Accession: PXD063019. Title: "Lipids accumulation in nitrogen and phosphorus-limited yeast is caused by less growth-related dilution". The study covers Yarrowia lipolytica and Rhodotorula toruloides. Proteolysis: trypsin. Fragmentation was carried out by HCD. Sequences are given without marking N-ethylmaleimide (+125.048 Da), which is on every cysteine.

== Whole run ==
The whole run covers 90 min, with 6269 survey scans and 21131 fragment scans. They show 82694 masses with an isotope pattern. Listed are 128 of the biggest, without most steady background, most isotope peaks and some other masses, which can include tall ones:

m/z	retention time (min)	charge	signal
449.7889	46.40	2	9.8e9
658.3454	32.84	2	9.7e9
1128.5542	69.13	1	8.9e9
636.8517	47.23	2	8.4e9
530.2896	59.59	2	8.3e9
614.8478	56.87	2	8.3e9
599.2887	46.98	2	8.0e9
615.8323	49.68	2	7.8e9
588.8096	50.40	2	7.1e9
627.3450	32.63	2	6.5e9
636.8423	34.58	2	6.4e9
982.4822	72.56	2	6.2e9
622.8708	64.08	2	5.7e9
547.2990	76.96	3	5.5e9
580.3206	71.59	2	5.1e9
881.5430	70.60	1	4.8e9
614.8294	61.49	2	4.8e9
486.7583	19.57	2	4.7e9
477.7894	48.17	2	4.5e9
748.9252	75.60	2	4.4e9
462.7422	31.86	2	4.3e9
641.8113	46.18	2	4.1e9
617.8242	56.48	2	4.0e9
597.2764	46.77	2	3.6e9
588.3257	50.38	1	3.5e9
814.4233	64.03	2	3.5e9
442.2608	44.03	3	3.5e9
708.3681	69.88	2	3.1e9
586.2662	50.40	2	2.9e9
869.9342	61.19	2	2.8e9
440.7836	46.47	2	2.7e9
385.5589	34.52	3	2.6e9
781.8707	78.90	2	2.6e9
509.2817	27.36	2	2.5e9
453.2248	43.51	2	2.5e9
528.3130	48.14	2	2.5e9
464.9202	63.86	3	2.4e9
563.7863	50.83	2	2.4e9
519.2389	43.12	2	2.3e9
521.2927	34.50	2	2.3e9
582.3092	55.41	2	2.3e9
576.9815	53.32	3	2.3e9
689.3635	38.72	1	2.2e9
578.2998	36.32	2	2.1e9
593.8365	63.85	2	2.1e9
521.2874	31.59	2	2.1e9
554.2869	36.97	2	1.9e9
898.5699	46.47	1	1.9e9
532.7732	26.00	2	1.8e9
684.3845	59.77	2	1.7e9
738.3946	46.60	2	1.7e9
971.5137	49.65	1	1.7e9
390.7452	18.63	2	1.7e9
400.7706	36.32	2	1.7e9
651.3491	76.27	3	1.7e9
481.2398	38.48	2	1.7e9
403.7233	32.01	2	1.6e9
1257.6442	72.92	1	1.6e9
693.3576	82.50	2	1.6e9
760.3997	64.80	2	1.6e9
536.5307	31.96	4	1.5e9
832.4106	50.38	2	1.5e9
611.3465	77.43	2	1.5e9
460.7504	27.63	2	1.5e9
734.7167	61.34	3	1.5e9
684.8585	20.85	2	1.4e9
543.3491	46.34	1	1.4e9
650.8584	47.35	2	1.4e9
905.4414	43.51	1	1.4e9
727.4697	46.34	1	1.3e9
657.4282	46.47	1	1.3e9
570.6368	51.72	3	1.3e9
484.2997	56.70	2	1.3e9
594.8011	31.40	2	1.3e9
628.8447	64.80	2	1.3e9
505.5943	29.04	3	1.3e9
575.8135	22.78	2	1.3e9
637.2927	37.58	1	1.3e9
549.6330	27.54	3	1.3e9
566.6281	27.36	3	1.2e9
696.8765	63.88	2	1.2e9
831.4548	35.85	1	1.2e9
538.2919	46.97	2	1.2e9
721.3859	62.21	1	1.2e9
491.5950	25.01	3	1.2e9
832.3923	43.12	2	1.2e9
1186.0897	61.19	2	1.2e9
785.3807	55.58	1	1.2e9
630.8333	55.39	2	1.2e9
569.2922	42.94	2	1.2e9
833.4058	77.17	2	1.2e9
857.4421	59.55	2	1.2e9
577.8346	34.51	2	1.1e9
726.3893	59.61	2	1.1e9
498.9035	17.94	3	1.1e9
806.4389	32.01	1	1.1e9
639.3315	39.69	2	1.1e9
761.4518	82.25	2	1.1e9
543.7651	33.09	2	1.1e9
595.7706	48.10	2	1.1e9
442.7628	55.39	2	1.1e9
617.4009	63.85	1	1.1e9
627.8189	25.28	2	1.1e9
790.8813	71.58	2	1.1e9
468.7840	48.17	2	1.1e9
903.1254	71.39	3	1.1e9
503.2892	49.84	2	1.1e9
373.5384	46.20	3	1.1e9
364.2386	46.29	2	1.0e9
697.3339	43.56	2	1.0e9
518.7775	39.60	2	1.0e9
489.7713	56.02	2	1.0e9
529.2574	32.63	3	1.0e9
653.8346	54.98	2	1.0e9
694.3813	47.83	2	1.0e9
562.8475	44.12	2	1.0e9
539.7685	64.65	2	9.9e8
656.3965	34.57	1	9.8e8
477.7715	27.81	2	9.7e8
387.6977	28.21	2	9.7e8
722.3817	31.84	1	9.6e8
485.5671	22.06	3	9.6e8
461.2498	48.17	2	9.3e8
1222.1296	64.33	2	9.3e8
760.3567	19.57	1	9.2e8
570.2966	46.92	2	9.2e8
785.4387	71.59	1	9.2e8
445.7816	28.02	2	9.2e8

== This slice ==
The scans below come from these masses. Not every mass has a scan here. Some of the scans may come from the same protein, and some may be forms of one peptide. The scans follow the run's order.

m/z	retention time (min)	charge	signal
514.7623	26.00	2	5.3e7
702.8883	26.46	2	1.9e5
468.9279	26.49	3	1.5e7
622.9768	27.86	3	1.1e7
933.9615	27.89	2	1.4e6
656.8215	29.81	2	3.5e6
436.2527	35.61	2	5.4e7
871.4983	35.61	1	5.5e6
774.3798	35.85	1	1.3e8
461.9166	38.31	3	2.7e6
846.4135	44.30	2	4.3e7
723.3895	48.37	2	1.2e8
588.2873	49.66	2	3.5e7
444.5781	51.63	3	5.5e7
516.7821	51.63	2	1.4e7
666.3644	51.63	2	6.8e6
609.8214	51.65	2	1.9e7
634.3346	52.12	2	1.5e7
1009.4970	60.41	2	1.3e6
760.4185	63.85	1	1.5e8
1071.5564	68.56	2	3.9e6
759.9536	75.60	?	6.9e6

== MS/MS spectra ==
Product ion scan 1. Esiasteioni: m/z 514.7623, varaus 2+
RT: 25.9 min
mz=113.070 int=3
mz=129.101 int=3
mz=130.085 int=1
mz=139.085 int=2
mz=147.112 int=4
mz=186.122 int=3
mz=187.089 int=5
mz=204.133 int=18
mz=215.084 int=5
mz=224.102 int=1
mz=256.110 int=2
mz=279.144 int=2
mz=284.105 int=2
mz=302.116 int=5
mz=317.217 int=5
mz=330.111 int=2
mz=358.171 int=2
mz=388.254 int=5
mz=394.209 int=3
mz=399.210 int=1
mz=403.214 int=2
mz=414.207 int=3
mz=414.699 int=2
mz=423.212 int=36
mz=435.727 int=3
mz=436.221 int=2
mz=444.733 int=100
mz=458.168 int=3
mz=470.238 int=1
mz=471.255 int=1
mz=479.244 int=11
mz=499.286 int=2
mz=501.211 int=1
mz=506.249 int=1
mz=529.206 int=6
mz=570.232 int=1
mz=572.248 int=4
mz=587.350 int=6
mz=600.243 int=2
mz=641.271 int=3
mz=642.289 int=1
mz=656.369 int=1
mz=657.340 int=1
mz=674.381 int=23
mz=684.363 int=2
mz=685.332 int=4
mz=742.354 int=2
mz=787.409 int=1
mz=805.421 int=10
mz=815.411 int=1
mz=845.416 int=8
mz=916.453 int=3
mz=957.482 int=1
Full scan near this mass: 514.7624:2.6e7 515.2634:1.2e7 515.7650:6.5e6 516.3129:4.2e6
First choice: AIGANCLGGK
Certainty: 30%
Could also be: something unlisted (70%)
Assignments: y1 147.112, y2 204.133, y9 957.482, y9++ 479.244, y1-H2O 129.101, y1-NH3 130.085, y2-H2O 186.122, precursor-NH3++ 506.249

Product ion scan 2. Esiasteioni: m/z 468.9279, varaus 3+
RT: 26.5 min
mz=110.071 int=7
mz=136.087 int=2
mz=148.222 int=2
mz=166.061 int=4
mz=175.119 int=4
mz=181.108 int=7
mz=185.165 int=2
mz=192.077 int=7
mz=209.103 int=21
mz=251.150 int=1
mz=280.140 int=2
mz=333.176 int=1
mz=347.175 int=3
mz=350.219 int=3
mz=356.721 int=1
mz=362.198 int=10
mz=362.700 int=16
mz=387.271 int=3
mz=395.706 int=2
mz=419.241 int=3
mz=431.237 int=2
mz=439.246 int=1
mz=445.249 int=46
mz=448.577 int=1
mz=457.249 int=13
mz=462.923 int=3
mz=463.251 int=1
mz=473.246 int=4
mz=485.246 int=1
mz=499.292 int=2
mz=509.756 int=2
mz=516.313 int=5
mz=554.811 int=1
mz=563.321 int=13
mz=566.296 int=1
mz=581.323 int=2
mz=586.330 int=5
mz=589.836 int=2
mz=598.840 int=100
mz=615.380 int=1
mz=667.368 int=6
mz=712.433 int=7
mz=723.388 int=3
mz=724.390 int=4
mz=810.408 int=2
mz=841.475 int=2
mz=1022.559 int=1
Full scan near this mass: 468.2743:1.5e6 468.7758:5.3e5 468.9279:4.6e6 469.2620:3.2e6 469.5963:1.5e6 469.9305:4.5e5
First choice: AHAQREPVELVR
Certainty: 99%
Assignments: y1 175.119, y3 387.271, y4 516.313, y5 615.380, y6 712.433, y6++ 356.721, y7 841.475, y8++ 499.292, y9++ 563.321, y10++ 598.840, y11++ 667.368, y11+++ 445.249, b2 209.103, b3 280.140, b6++ 347.175, b9++ 509.756, b10++ 566.296, y9-NH3++ 554.811, y10-H2O++ 589.836, a2 181.108, precursor-H2O+++ 462.923, precursor-NH3+++ 463.251, internal-AQRE 485.246, immonium H 110.071

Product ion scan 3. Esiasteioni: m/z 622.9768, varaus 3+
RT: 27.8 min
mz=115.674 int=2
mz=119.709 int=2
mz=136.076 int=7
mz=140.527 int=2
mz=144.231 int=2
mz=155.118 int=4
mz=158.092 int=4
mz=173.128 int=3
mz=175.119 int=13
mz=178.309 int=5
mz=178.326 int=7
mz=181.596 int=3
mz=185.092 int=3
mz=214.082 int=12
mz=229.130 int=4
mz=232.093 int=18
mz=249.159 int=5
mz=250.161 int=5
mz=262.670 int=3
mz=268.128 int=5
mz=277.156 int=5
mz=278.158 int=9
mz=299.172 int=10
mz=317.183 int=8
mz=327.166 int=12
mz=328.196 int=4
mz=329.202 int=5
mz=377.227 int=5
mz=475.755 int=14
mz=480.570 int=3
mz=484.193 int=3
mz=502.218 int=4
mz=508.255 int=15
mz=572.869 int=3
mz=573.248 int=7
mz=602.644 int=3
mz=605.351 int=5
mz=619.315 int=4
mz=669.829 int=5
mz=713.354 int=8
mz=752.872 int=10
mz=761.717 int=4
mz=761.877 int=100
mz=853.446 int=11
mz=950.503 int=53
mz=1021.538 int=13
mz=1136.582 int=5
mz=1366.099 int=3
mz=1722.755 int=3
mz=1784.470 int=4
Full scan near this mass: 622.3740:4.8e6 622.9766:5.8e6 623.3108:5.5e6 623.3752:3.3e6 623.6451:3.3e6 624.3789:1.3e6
First choice: SGSIPSTTDAPPTSHGQVK
Certainty: 99%
Assignments: y8 853.446, y9 950.503, y9++ 475.755, y10 1021.538, y11 1136.582, y12++ 619.315, y13++ 669.829, y14++ 713.354, y15++ 761.877, b3 232.093, y15-H2O++ 752.872, b3-H2O 214.082, b4-H2O 327.166, internal-PS 185.092, internal-PSTTDA 573.248

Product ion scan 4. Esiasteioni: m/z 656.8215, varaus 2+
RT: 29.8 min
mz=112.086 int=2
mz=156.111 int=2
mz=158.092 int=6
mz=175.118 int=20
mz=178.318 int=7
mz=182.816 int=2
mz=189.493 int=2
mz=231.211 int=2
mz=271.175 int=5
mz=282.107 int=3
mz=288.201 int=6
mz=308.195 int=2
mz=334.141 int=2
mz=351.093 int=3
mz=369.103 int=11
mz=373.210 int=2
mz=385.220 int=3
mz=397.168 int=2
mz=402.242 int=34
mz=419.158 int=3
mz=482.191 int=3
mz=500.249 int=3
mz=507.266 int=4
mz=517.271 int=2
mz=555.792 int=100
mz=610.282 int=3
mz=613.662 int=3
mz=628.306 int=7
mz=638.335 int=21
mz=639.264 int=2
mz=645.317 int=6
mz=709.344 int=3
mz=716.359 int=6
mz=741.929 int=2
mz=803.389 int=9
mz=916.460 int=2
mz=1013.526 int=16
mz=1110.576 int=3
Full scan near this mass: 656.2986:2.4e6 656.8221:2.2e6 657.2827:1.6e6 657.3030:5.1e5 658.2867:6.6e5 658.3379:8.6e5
First choice: DSPPLSAGGEPASK
Certainty: 99%
Assignments: y7 645.317, y8 716.359, y9 803.389, y10 916.460, y11 1013.526, y11++ 507.266, y12 1110.576, y12++ 555.792, b4 397.168, b3-H2O 282.107, internal-PPL 308.195

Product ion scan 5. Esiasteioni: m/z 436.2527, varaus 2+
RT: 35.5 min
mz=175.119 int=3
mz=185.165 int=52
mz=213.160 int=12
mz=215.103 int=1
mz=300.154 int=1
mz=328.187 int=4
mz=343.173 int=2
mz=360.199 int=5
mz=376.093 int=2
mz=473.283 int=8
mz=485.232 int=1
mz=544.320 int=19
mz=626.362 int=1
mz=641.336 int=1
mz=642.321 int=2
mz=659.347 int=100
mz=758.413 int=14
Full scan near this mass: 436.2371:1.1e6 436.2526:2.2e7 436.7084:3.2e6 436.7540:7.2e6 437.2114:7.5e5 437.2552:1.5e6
First choice: LVDALNAR
Certainty: 99%
Assignments: y1 175.119, y3 360.199, y4 473.283, y5 544.320, y6 659.347, y7 758.413, b2 213.160, b3 328.187, y3-NH3 343.173, y6-H2O 641.336, y6-NH3 642.321, a2 185.165, internal-VD 215.103, internal-DAL 300.154

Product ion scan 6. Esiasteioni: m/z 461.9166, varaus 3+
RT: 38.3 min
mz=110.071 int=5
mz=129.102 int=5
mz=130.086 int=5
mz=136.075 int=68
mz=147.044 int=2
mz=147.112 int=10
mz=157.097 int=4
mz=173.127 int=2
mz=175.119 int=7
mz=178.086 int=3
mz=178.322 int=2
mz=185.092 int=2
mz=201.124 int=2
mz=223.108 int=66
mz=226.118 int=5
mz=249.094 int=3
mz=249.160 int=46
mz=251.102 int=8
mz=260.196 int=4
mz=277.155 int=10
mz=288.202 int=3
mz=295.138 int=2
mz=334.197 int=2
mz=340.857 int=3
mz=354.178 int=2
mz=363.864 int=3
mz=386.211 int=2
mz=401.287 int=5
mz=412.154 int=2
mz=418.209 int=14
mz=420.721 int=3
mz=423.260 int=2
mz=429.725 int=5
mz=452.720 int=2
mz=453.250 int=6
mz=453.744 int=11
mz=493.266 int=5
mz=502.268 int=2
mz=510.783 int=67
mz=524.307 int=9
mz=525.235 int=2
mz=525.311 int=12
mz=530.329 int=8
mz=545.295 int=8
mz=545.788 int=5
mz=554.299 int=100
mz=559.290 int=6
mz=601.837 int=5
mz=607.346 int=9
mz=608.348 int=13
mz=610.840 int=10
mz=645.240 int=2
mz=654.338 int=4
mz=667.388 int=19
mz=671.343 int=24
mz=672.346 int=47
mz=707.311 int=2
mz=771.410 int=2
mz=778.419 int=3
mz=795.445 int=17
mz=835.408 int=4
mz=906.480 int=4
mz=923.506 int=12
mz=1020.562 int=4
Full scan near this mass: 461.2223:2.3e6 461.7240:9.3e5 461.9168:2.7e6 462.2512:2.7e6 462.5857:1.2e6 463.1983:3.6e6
First choice: YLSPQQHELLR
Certainty: 99%
Assignments: y1 175.119, y2 288.202, y3 401.287, y4 530.329, y5 667.388, y5++ 334.197, y6 795.445, y7 923.506, y8 1020.562, y8++ 510.783, y8+++ 340.857, y9++ 554.299, y10++ 610.840, b2 277.155, y6-NH3 778.419, y7-NH3 906.480, y7-H2O++ 453.250, y7-NH3++ 453.744, y8-NH3++ 502.268, y9-H2O++ 545.295, y9-NH3++ 545.788, y10-H2O++ 601.837, a2 249.160, internal-SP-CO 157.097, internal-LS-CO 173.127, internal-SP 185.092, internal-LS 201.124, internal-PQ 226.118, internal-PQQ 354.178, immonium H 110.071, immonium Y 136.075

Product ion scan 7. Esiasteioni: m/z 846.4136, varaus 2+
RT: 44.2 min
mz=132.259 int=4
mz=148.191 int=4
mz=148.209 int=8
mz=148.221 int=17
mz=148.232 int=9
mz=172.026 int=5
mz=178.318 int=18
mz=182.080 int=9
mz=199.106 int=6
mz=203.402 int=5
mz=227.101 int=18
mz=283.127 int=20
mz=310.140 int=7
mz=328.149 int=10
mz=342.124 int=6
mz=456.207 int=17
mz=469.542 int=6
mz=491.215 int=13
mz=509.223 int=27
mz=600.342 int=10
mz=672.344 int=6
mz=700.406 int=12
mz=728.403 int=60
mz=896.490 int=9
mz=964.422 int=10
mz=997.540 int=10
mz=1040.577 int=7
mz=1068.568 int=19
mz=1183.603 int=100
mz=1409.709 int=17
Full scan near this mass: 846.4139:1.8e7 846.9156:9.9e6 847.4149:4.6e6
First choice: RSVSLGQPATADPETY
Certainty: 99%
Assignments: y1 182.080, y2 283.127, y4 509.223, y9 964.422, b6 600.342, b7 728.403, b9 896.490, b10 997.540, b11 1068.568, b12 1183.603, b14 1409.709, y4-H2O 491.215, a7 700.406, a11 1040.577, internal-PE-CO 199.106, internal-PE 227.101, internal-PET-H2O 310.140, internal-PET 328.149, internal-PATAD 456.207

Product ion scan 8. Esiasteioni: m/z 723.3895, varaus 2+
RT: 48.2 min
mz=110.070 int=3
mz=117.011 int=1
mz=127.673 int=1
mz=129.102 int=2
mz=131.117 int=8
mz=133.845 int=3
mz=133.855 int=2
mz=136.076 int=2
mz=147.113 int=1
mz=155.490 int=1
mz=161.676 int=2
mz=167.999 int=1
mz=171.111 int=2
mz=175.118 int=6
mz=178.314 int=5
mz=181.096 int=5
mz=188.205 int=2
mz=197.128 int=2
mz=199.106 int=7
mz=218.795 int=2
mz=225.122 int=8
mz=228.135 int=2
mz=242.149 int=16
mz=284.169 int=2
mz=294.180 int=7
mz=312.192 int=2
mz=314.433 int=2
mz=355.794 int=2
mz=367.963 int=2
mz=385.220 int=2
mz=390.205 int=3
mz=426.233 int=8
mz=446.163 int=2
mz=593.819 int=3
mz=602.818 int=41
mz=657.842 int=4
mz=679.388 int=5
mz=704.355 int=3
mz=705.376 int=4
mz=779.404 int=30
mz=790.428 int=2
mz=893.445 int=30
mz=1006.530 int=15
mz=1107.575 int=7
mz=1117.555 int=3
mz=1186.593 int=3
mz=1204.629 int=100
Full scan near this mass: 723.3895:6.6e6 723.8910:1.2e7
First choice: IQPTINPTTYAAR
Certainty: 98%
Assignments: y1 175.118, y7 779.404, y7++ 390.205, y8 893.445, y9 1006.530, y10 1107.575, y11 1204.629, y11++ 602.818, b2 242.149, y12-H2O++ 657.842, b2-NH3 225.122, internal-PT-CO 171.111, internal-PT-H2O 181.096, internal-PT 199.106, internal-IN 228.135, internal-PTI-H2O 294.180, internal-PTI 312.192, internal-PTIN 426.233, immonium Y 136.076

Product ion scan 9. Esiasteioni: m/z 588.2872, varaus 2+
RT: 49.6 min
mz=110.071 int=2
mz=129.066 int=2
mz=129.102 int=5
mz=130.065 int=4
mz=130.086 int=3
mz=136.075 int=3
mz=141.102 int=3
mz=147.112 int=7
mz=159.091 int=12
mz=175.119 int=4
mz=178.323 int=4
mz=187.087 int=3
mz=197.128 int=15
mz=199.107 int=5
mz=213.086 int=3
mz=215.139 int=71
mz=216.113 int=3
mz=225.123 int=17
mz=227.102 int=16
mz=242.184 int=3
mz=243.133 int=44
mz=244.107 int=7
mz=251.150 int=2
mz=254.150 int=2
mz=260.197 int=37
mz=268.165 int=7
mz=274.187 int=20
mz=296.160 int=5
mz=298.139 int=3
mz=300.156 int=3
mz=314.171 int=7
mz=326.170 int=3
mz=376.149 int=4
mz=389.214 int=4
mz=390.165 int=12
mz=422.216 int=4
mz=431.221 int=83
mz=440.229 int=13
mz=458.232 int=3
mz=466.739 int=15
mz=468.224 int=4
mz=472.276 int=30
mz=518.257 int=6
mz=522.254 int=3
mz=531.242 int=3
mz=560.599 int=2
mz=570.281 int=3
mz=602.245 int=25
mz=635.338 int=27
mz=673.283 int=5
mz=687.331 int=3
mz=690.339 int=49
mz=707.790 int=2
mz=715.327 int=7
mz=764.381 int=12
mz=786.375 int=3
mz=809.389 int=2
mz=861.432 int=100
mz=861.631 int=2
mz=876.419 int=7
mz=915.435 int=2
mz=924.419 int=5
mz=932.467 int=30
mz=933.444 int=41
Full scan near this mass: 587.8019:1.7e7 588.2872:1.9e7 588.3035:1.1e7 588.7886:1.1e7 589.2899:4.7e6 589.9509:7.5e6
First choice: ELGWTAEDVR
Certainty: 99%
Assignments: y1 175.119, y2 274.187, y3 389.214, y4 518.257, y6 690.339, y7 876.419, y8 933.444, b2 243.133, b3 300.156, y8-H2O 915.435, b2-H2O 225.123, b4-H2O 468.224, a2 215.139, immonium W 159.091

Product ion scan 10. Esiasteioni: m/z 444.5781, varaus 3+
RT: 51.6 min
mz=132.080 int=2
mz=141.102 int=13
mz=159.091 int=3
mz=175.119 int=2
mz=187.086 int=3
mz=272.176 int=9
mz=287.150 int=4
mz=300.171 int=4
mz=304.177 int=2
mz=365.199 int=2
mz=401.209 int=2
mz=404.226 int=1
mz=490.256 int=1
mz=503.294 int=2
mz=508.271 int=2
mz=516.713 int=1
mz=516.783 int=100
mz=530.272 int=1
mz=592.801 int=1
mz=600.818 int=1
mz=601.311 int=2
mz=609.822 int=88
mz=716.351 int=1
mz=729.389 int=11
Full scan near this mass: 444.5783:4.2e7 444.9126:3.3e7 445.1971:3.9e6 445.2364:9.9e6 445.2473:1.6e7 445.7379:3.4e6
First choice: LWFRPEVQTR
Certainty: 99%
Assignments: y1 175.119, y3 404.226, y4 503.294, y6 729.389, y6++ 365.199, y8++ 516.783, y9++ 609.822, b2 300.171, y8-NH3++ 508.271, y9-H2O++ 600.818, y9-NH3++ 601.311, a2 272.176, internal-FR 304.177, internal-WFR 490.256, internal-FRPE 530.272, immonium W 159.091

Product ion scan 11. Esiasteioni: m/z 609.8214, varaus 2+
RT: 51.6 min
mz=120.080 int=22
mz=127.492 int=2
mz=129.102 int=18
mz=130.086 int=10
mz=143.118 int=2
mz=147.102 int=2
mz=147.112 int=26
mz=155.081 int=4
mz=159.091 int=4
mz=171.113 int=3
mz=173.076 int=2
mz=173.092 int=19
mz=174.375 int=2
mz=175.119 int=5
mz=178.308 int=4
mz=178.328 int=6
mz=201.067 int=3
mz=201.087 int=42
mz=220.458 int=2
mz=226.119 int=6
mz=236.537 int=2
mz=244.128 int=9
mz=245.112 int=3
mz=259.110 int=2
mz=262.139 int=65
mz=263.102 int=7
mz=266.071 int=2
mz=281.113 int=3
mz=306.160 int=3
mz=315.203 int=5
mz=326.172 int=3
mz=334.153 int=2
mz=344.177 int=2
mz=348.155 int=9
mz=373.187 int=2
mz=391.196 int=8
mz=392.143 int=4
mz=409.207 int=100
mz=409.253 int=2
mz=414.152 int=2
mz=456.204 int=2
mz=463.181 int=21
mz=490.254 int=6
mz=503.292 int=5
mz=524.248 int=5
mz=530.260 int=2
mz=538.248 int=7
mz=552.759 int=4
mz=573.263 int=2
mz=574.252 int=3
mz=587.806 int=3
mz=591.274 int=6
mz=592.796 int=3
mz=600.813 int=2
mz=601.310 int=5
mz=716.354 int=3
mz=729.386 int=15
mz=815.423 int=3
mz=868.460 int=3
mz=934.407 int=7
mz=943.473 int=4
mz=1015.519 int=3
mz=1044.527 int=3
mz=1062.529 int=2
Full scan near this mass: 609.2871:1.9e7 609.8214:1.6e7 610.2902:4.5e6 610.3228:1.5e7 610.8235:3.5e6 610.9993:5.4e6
Compared with scan 10, the neutral mass is about 113.08 Da lighter. The two peak together, so the shorter may have broken off the longer in the ion source. Recurring here: that scan's y1, y4 and y6.
First choice: WFRPEVQTR
Certainty: 70%
Could also be: something unlisted (30%)
Assignments: y1 175.119, y4 503.292, y6 729.386, b2 334.153, b3 490.254, b5 716.354, b6 815.423, b7 943.473, b8 1044.527, y7-NH3 868.460, y8-NH3 1015.519, a2 306.160, precursor-H2O++ 600.813, precursor-NH3++ 601.310, immonium F 120.080, immonium W 159.091

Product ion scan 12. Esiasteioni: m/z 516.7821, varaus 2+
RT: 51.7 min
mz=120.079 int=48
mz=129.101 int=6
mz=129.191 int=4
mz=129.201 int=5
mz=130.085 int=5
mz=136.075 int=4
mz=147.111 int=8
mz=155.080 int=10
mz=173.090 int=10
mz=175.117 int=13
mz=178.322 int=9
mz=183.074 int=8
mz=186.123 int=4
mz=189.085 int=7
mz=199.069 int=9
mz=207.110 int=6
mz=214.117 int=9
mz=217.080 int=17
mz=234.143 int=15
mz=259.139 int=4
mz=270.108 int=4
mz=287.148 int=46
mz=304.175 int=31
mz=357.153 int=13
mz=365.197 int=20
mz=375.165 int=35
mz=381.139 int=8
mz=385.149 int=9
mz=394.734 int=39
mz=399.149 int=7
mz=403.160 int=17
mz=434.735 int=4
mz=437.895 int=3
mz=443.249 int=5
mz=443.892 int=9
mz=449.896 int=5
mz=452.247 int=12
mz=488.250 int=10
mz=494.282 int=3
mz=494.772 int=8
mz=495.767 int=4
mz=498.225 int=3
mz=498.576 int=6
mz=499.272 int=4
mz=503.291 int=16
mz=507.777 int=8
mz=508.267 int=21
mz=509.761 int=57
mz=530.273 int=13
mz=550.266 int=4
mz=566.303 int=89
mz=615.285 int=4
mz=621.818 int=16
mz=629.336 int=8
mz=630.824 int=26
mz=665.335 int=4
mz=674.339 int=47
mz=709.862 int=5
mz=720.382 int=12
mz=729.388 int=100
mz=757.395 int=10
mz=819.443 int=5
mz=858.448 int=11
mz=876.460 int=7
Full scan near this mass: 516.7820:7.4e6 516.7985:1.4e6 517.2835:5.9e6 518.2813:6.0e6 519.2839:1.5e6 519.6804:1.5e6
Against scan 10, the neutral mass is about 299.16 Da lighter. The two peak together, so the shorter may have broken off the longer in the ion source. Shared peaks include scan 10's y1, y4, y6 and y6++.
First choice: FRPEVQTR
Certainty: 99%
Assignments: y1 175.117, y4 503.291, y6 729.388, y6++ 365.197, y7++ 443.249, b2 304.175, b4 530.273, b5 629.336, b6 757.395, b7 858.448, y2-NH3 259.139, y7-NH3++ 434.735, b2-NH3 287.148, precursor-H2O++ 507.777, precursor-NH3++ 508.267, immonium F 120.079

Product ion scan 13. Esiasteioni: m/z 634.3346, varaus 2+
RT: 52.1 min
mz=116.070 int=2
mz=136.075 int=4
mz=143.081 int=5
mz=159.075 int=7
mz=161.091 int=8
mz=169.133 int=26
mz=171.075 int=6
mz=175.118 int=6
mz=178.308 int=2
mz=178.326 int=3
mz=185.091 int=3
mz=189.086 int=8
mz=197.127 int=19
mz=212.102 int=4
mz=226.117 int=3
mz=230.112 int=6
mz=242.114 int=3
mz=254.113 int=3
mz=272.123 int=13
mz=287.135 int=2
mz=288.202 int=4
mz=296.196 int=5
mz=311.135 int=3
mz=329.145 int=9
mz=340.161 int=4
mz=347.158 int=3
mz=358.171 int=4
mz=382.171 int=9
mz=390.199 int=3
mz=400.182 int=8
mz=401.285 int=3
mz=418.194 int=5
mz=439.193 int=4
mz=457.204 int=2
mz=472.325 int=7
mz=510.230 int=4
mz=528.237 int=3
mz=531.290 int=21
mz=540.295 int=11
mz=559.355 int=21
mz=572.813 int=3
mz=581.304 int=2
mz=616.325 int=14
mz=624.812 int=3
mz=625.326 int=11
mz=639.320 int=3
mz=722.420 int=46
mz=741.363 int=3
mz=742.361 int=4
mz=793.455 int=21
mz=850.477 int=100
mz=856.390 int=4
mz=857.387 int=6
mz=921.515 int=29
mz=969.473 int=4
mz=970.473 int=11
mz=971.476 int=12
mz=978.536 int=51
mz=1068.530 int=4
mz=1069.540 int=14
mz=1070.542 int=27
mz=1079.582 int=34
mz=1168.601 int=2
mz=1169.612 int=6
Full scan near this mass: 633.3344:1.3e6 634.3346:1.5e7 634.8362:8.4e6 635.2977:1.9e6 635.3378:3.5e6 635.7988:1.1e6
First choice: STTGAGAYSALLR
Certainty: 99%
Assignments: y1 175.118, y2 288.202, y3 401.285, y4 472.325, y5 559.355, y6 722.420, y7 793.455, y8 850.477, y9 921.515, y10 978.536, y11 1079.582, y11++ 540.295, b2 189.086, b4 347.158, b5 418.194, y11-H2O++ 531.290, b2-H2O 171.075, b3-H2O 272.123, b4-H2O 329.145, b5-H2O 400.182, b6-H2O 457.204, b7-H2O 528.237, a2 161.091, a5 390.199, precursor-H2O++ 625.326, internal-TG 159.075, internal-TGA-H2O 212.102, internal-TGA 230.112, internal-TGAG 287.135, immonium Y 136.075

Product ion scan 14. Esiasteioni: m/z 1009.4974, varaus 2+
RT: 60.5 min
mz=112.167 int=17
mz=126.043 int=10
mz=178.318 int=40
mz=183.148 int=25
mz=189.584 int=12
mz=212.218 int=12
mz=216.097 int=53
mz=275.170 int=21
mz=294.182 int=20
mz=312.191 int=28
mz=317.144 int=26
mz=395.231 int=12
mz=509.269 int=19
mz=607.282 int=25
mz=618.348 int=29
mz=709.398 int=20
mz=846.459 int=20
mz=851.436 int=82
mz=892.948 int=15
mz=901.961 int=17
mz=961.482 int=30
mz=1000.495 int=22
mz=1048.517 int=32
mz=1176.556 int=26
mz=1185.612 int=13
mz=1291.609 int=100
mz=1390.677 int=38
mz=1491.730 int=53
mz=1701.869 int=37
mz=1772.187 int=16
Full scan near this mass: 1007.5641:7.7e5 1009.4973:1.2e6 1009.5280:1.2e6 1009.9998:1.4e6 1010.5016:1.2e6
First choice: SQTPITVDQSDLDTLEQK
Certainty: 99%
Assignments: y2 275.170, y5 618.348, y7 846.459, y8 961.482, y9 1048.517, y10 1176.556, y11 1291.609, y12 1390.677, y13 1491.730, y15 1701.869, y15++ 851.436, y16++ 901.961, b2 216.097, b3 317.144, y16-H2O++ 892.948, b5-H2O 509.269, b7-H2O 709.398, precursor-H2O++ 1000.495, internal-TPI-H2O 294.182, internal-TPI 312.191

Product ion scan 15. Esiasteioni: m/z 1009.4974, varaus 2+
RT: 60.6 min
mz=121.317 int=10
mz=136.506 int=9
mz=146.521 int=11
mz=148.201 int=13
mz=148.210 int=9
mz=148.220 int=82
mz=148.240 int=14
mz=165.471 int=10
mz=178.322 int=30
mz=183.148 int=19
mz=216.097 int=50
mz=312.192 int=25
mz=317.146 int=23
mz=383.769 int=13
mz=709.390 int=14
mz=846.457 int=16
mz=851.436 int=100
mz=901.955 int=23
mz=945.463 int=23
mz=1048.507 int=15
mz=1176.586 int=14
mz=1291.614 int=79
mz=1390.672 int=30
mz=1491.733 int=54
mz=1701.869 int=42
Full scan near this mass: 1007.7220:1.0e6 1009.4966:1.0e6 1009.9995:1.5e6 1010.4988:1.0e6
Same precursor as scan 14 and at about the same time. The peaks in common include that scan's y7, y9, y11, y12, y13, y15, y15++ and y16++.
First choice: SQTPITVDQSDLDTLEQK
Certainty: 90%
Assignments: y7 846.457, y9 1048.507, y10 1176.586, y11 1291.614, y12 1390.672, y13 1491.733, y15 1701.869, y15++ 851.436, y16++ 901.955, b2 216.097, b3 317.146, b7-H2O 709.390, internal-TPI 312.192

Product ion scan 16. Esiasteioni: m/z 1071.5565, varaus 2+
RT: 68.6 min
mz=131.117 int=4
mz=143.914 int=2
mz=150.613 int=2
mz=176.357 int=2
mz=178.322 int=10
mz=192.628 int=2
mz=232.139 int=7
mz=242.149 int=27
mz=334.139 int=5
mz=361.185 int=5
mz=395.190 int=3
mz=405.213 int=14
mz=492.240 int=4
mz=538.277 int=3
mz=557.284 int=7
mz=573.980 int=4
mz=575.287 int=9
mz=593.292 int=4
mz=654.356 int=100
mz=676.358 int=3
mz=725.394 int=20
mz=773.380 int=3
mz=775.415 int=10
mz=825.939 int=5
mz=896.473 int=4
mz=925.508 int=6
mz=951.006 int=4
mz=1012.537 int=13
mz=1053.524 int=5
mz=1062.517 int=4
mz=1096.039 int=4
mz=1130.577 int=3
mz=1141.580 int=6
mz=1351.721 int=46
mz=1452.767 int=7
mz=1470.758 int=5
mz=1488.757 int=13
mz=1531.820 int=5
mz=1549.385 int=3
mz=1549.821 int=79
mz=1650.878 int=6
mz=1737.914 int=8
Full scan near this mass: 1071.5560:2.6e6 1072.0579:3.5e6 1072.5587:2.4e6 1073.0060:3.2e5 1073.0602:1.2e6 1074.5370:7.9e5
First choice: LQYSTPTPLESSLAPPVEGR
Certainty: 99%
Assignments: y2 232.139, y3 361.185, y6 654.356, y7 725.394, y9 925.508, y10 1012.537, y11 1141.580, y13 1351.721, y13++ 676.358, y14 1452.767, y15 1549.821, y15++ 775.415, y16 1650.878, y16++ 825.939, y17 1737.914, b2 242.149, b3 405.213, b4 492.240, b5 593.292, b10 1130.577, b14 1488.757, y15-H2O 1531.820, b5-H2O 575.287, b7-H2O 773.380, b14-H2O 1470.758

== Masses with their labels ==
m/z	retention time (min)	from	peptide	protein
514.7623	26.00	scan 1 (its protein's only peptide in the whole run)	AIGANCLGGK (only a guess)	DUF1996 domain containing protein (A0A511KAB7), if the peptide is right (rests on one peptide)
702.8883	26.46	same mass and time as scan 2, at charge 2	AHAQREPVELVR	BY PROTMAP: gi|472587995|gb|EMS25491.1| mitochondrial ribosomal small-subunit protein Mrp51 [Rhodosporidium toruloides NP11] gi|647401502|emb|CDR47792.1| RHTO0S15e01926g1_1 [Rhodosporidium toruloides] (A0A0K3CHU2)
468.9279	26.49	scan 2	AHAQREPVELVR	BY PROTMAP: gi|472587995|gb|EMS25491.1| mitochondrial ribosomal small-subunit protein Mrp51 [Rhodosporidium toruloides NP11] gi|647401502|emb|CDR47792.1| RHTO0S15e01926g1_1 [Rhodosporidium toruloides] (A0A0K3CHU2)
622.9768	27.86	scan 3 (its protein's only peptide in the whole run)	SGSIPSTTDAPPTSHGQVK	UAA transporter family-domain containing protein (A0A2S9ZYP0) (rests on one peptide)
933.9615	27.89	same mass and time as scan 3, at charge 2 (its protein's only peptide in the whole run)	SGSIPSTTDAPPTSHGQVK	UAA transporter family-domain containing protein (A0A2S9ZYP0) (rests on one peptide)
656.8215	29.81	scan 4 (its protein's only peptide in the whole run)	DSPPLSAGGEPASK	BY PROTMAP: gi|647401223|emb|CDR47307.1| RHTO0S14e02014g1_1 [Rhodosporidium toruloides] (A0A0K3C9H4) (rests on one peptide)
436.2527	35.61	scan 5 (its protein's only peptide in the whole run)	LVDALNAR	Thymidylate kinase (A0A061B056) (rests on one peptide)
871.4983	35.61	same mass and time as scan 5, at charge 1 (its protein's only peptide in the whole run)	LVDALNAR	Thymidylate kinase (A0A061B056) (rests on one peptide)
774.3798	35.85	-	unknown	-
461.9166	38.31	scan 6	YLSPQQHELLR	Acyl-coenzyme A oxidase (A0A061B6E1)
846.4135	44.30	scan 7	RSVSLGQPATADPETY	BY PROTMAP: gi|472587995|gb|EMS25491.1| mitochondrial ribosomal small-subunit protein Mrp51 [Rhodosporidium toruloides NP11] gi|647401502|emb|CDR47792.1| RHTO0S15e01926g1_1 [Rhodosporidium toruloides] (A0A0K3CHU2)
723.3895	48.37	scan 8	IQPTINPTTYAAR	BY PROTMAP: gi|472587995|gb|EMS25491.1| mitochondrial ribosomal small-subunit protein Mrp51 [Rhodosporidium toruloides NP11] gi|647401502|emb|CDR47792.1| RHTO0S15e01926g1_1 [Rhodosporidium toruloides] (A0A0K3CHU2)
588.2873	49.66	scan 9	ELGWTAEDVR	Acyl-coenzyme A oxidase (A0A061B6E1)
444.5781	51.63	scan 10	LWFRPEVQTR	BY PROTMAP: gi|472587995|gb|EMS25491.1| mitochondrial ribosomal small-subunit protein Mrp51 [Rhodosporidium toruloides NP11] gi|647401502|emb|CDR47792.1| RHTO0S15e01926g1_1 [Rhodosporidium toruloides] (A0A0K3CHU2)
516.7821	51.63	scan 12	FRPEVQTR	BY PROTMAP: gi|472587995|gb|EMS25491.1| mitochondrial ribosomal small-subunit protein Mrp51 [Rhodosporidium toruloides NP11] gi|647401502|emb|CDR47792.1| RHTO0S15e01926g1_1 [Rhodosporidium toruloides] (A0A0K3CHU2)
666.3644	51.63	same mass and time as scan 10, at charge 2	LWFRPEVQTR	BY PROTMAP: gi|472587995|gb|EMS25491.1| mitochondrial ribosomal small-subunit protein Mrp51 [Rhodosporidium toruloides NP11] gi|647401502|emb|CDR47792.1| RHTO0S15e01926g1_1 [Rhodosporidium toruloides] (A0A0K3CHU2)
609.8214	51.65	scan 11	WFRPEVQTR (uncertain)	BY PROTMAP: gi|472587995|gb|EMS25491.1| mitochondrial ribosomal small-subunit protein Mrp51 [Rhodosporidium toruloides NP11] gi|647401502|emb|CDR47792.1| RHTO0S15e01926g1_1 [Rhodosporidium toruloides] (A0A0K3CHU2), if the peptide is right
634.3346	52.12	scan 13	STTGAGAYSALLR	BY PROTMAP: gi|472587995|gb|EMS25491.1| mitochondrial ribosomal small-subunit protein Mrp51 [Rhodosporidium toruloides NP11] gi|647401502|emb|CDR47792.1| RHTO0S15e01926g1_1 [Rhodosporidium toruloides] (A0A0K3CHU2)
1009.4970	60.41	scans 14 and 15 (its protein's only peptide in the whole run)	SQTPITVDQSDLDTLEQK	DASH complex subunit SPC19 (A0A0K3C8J0) (rests on one peptide)
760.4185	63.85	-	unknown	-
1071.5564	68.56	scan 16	LQYSTPTPLESSLAPPVEGR	BY PROTMAP: gi|472587995|gb|EMS25491.1| mitochondrial ribosomal small-subunit protein Mrp51 [Rhodosporidium toruloides NP11] gi|647401502|emb|CDR47792.1| RHTO0S15e01926g1_1 [Rhodosporidium toruloides] (A0A0K3CHU2)
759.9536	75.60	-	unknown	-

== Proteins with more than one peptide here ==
- Scans 2, 7, 8, 10, 12, 13 and 16: 7 peptides of BY PROTMAP: gi|472587995|gb|EMS25491.1| mitochondrial ribosomal small-subunit protein Mrp51 [Rhodosporidium toruloides NP11] gi|647401502|emb|CDR47792.1| RHTO0S15e01926g1_1 [Rhodosporidium toruloides] (FGENESH: predicted gene_7.453, A0A0K3CHU2). These scans cover residues 8-20, 119-128, 244-259, 263-274, 315-334 and 402-414 of its 593 residues. Scan 11 may belong here too.
- Scans 6 and 9: 2 peptides of Acyl-coenzyme A oxidase (RHTO0S_11e00430g, A0A061B6E1). These scans cover residues 98-107 and 612-622 of its 702 residues.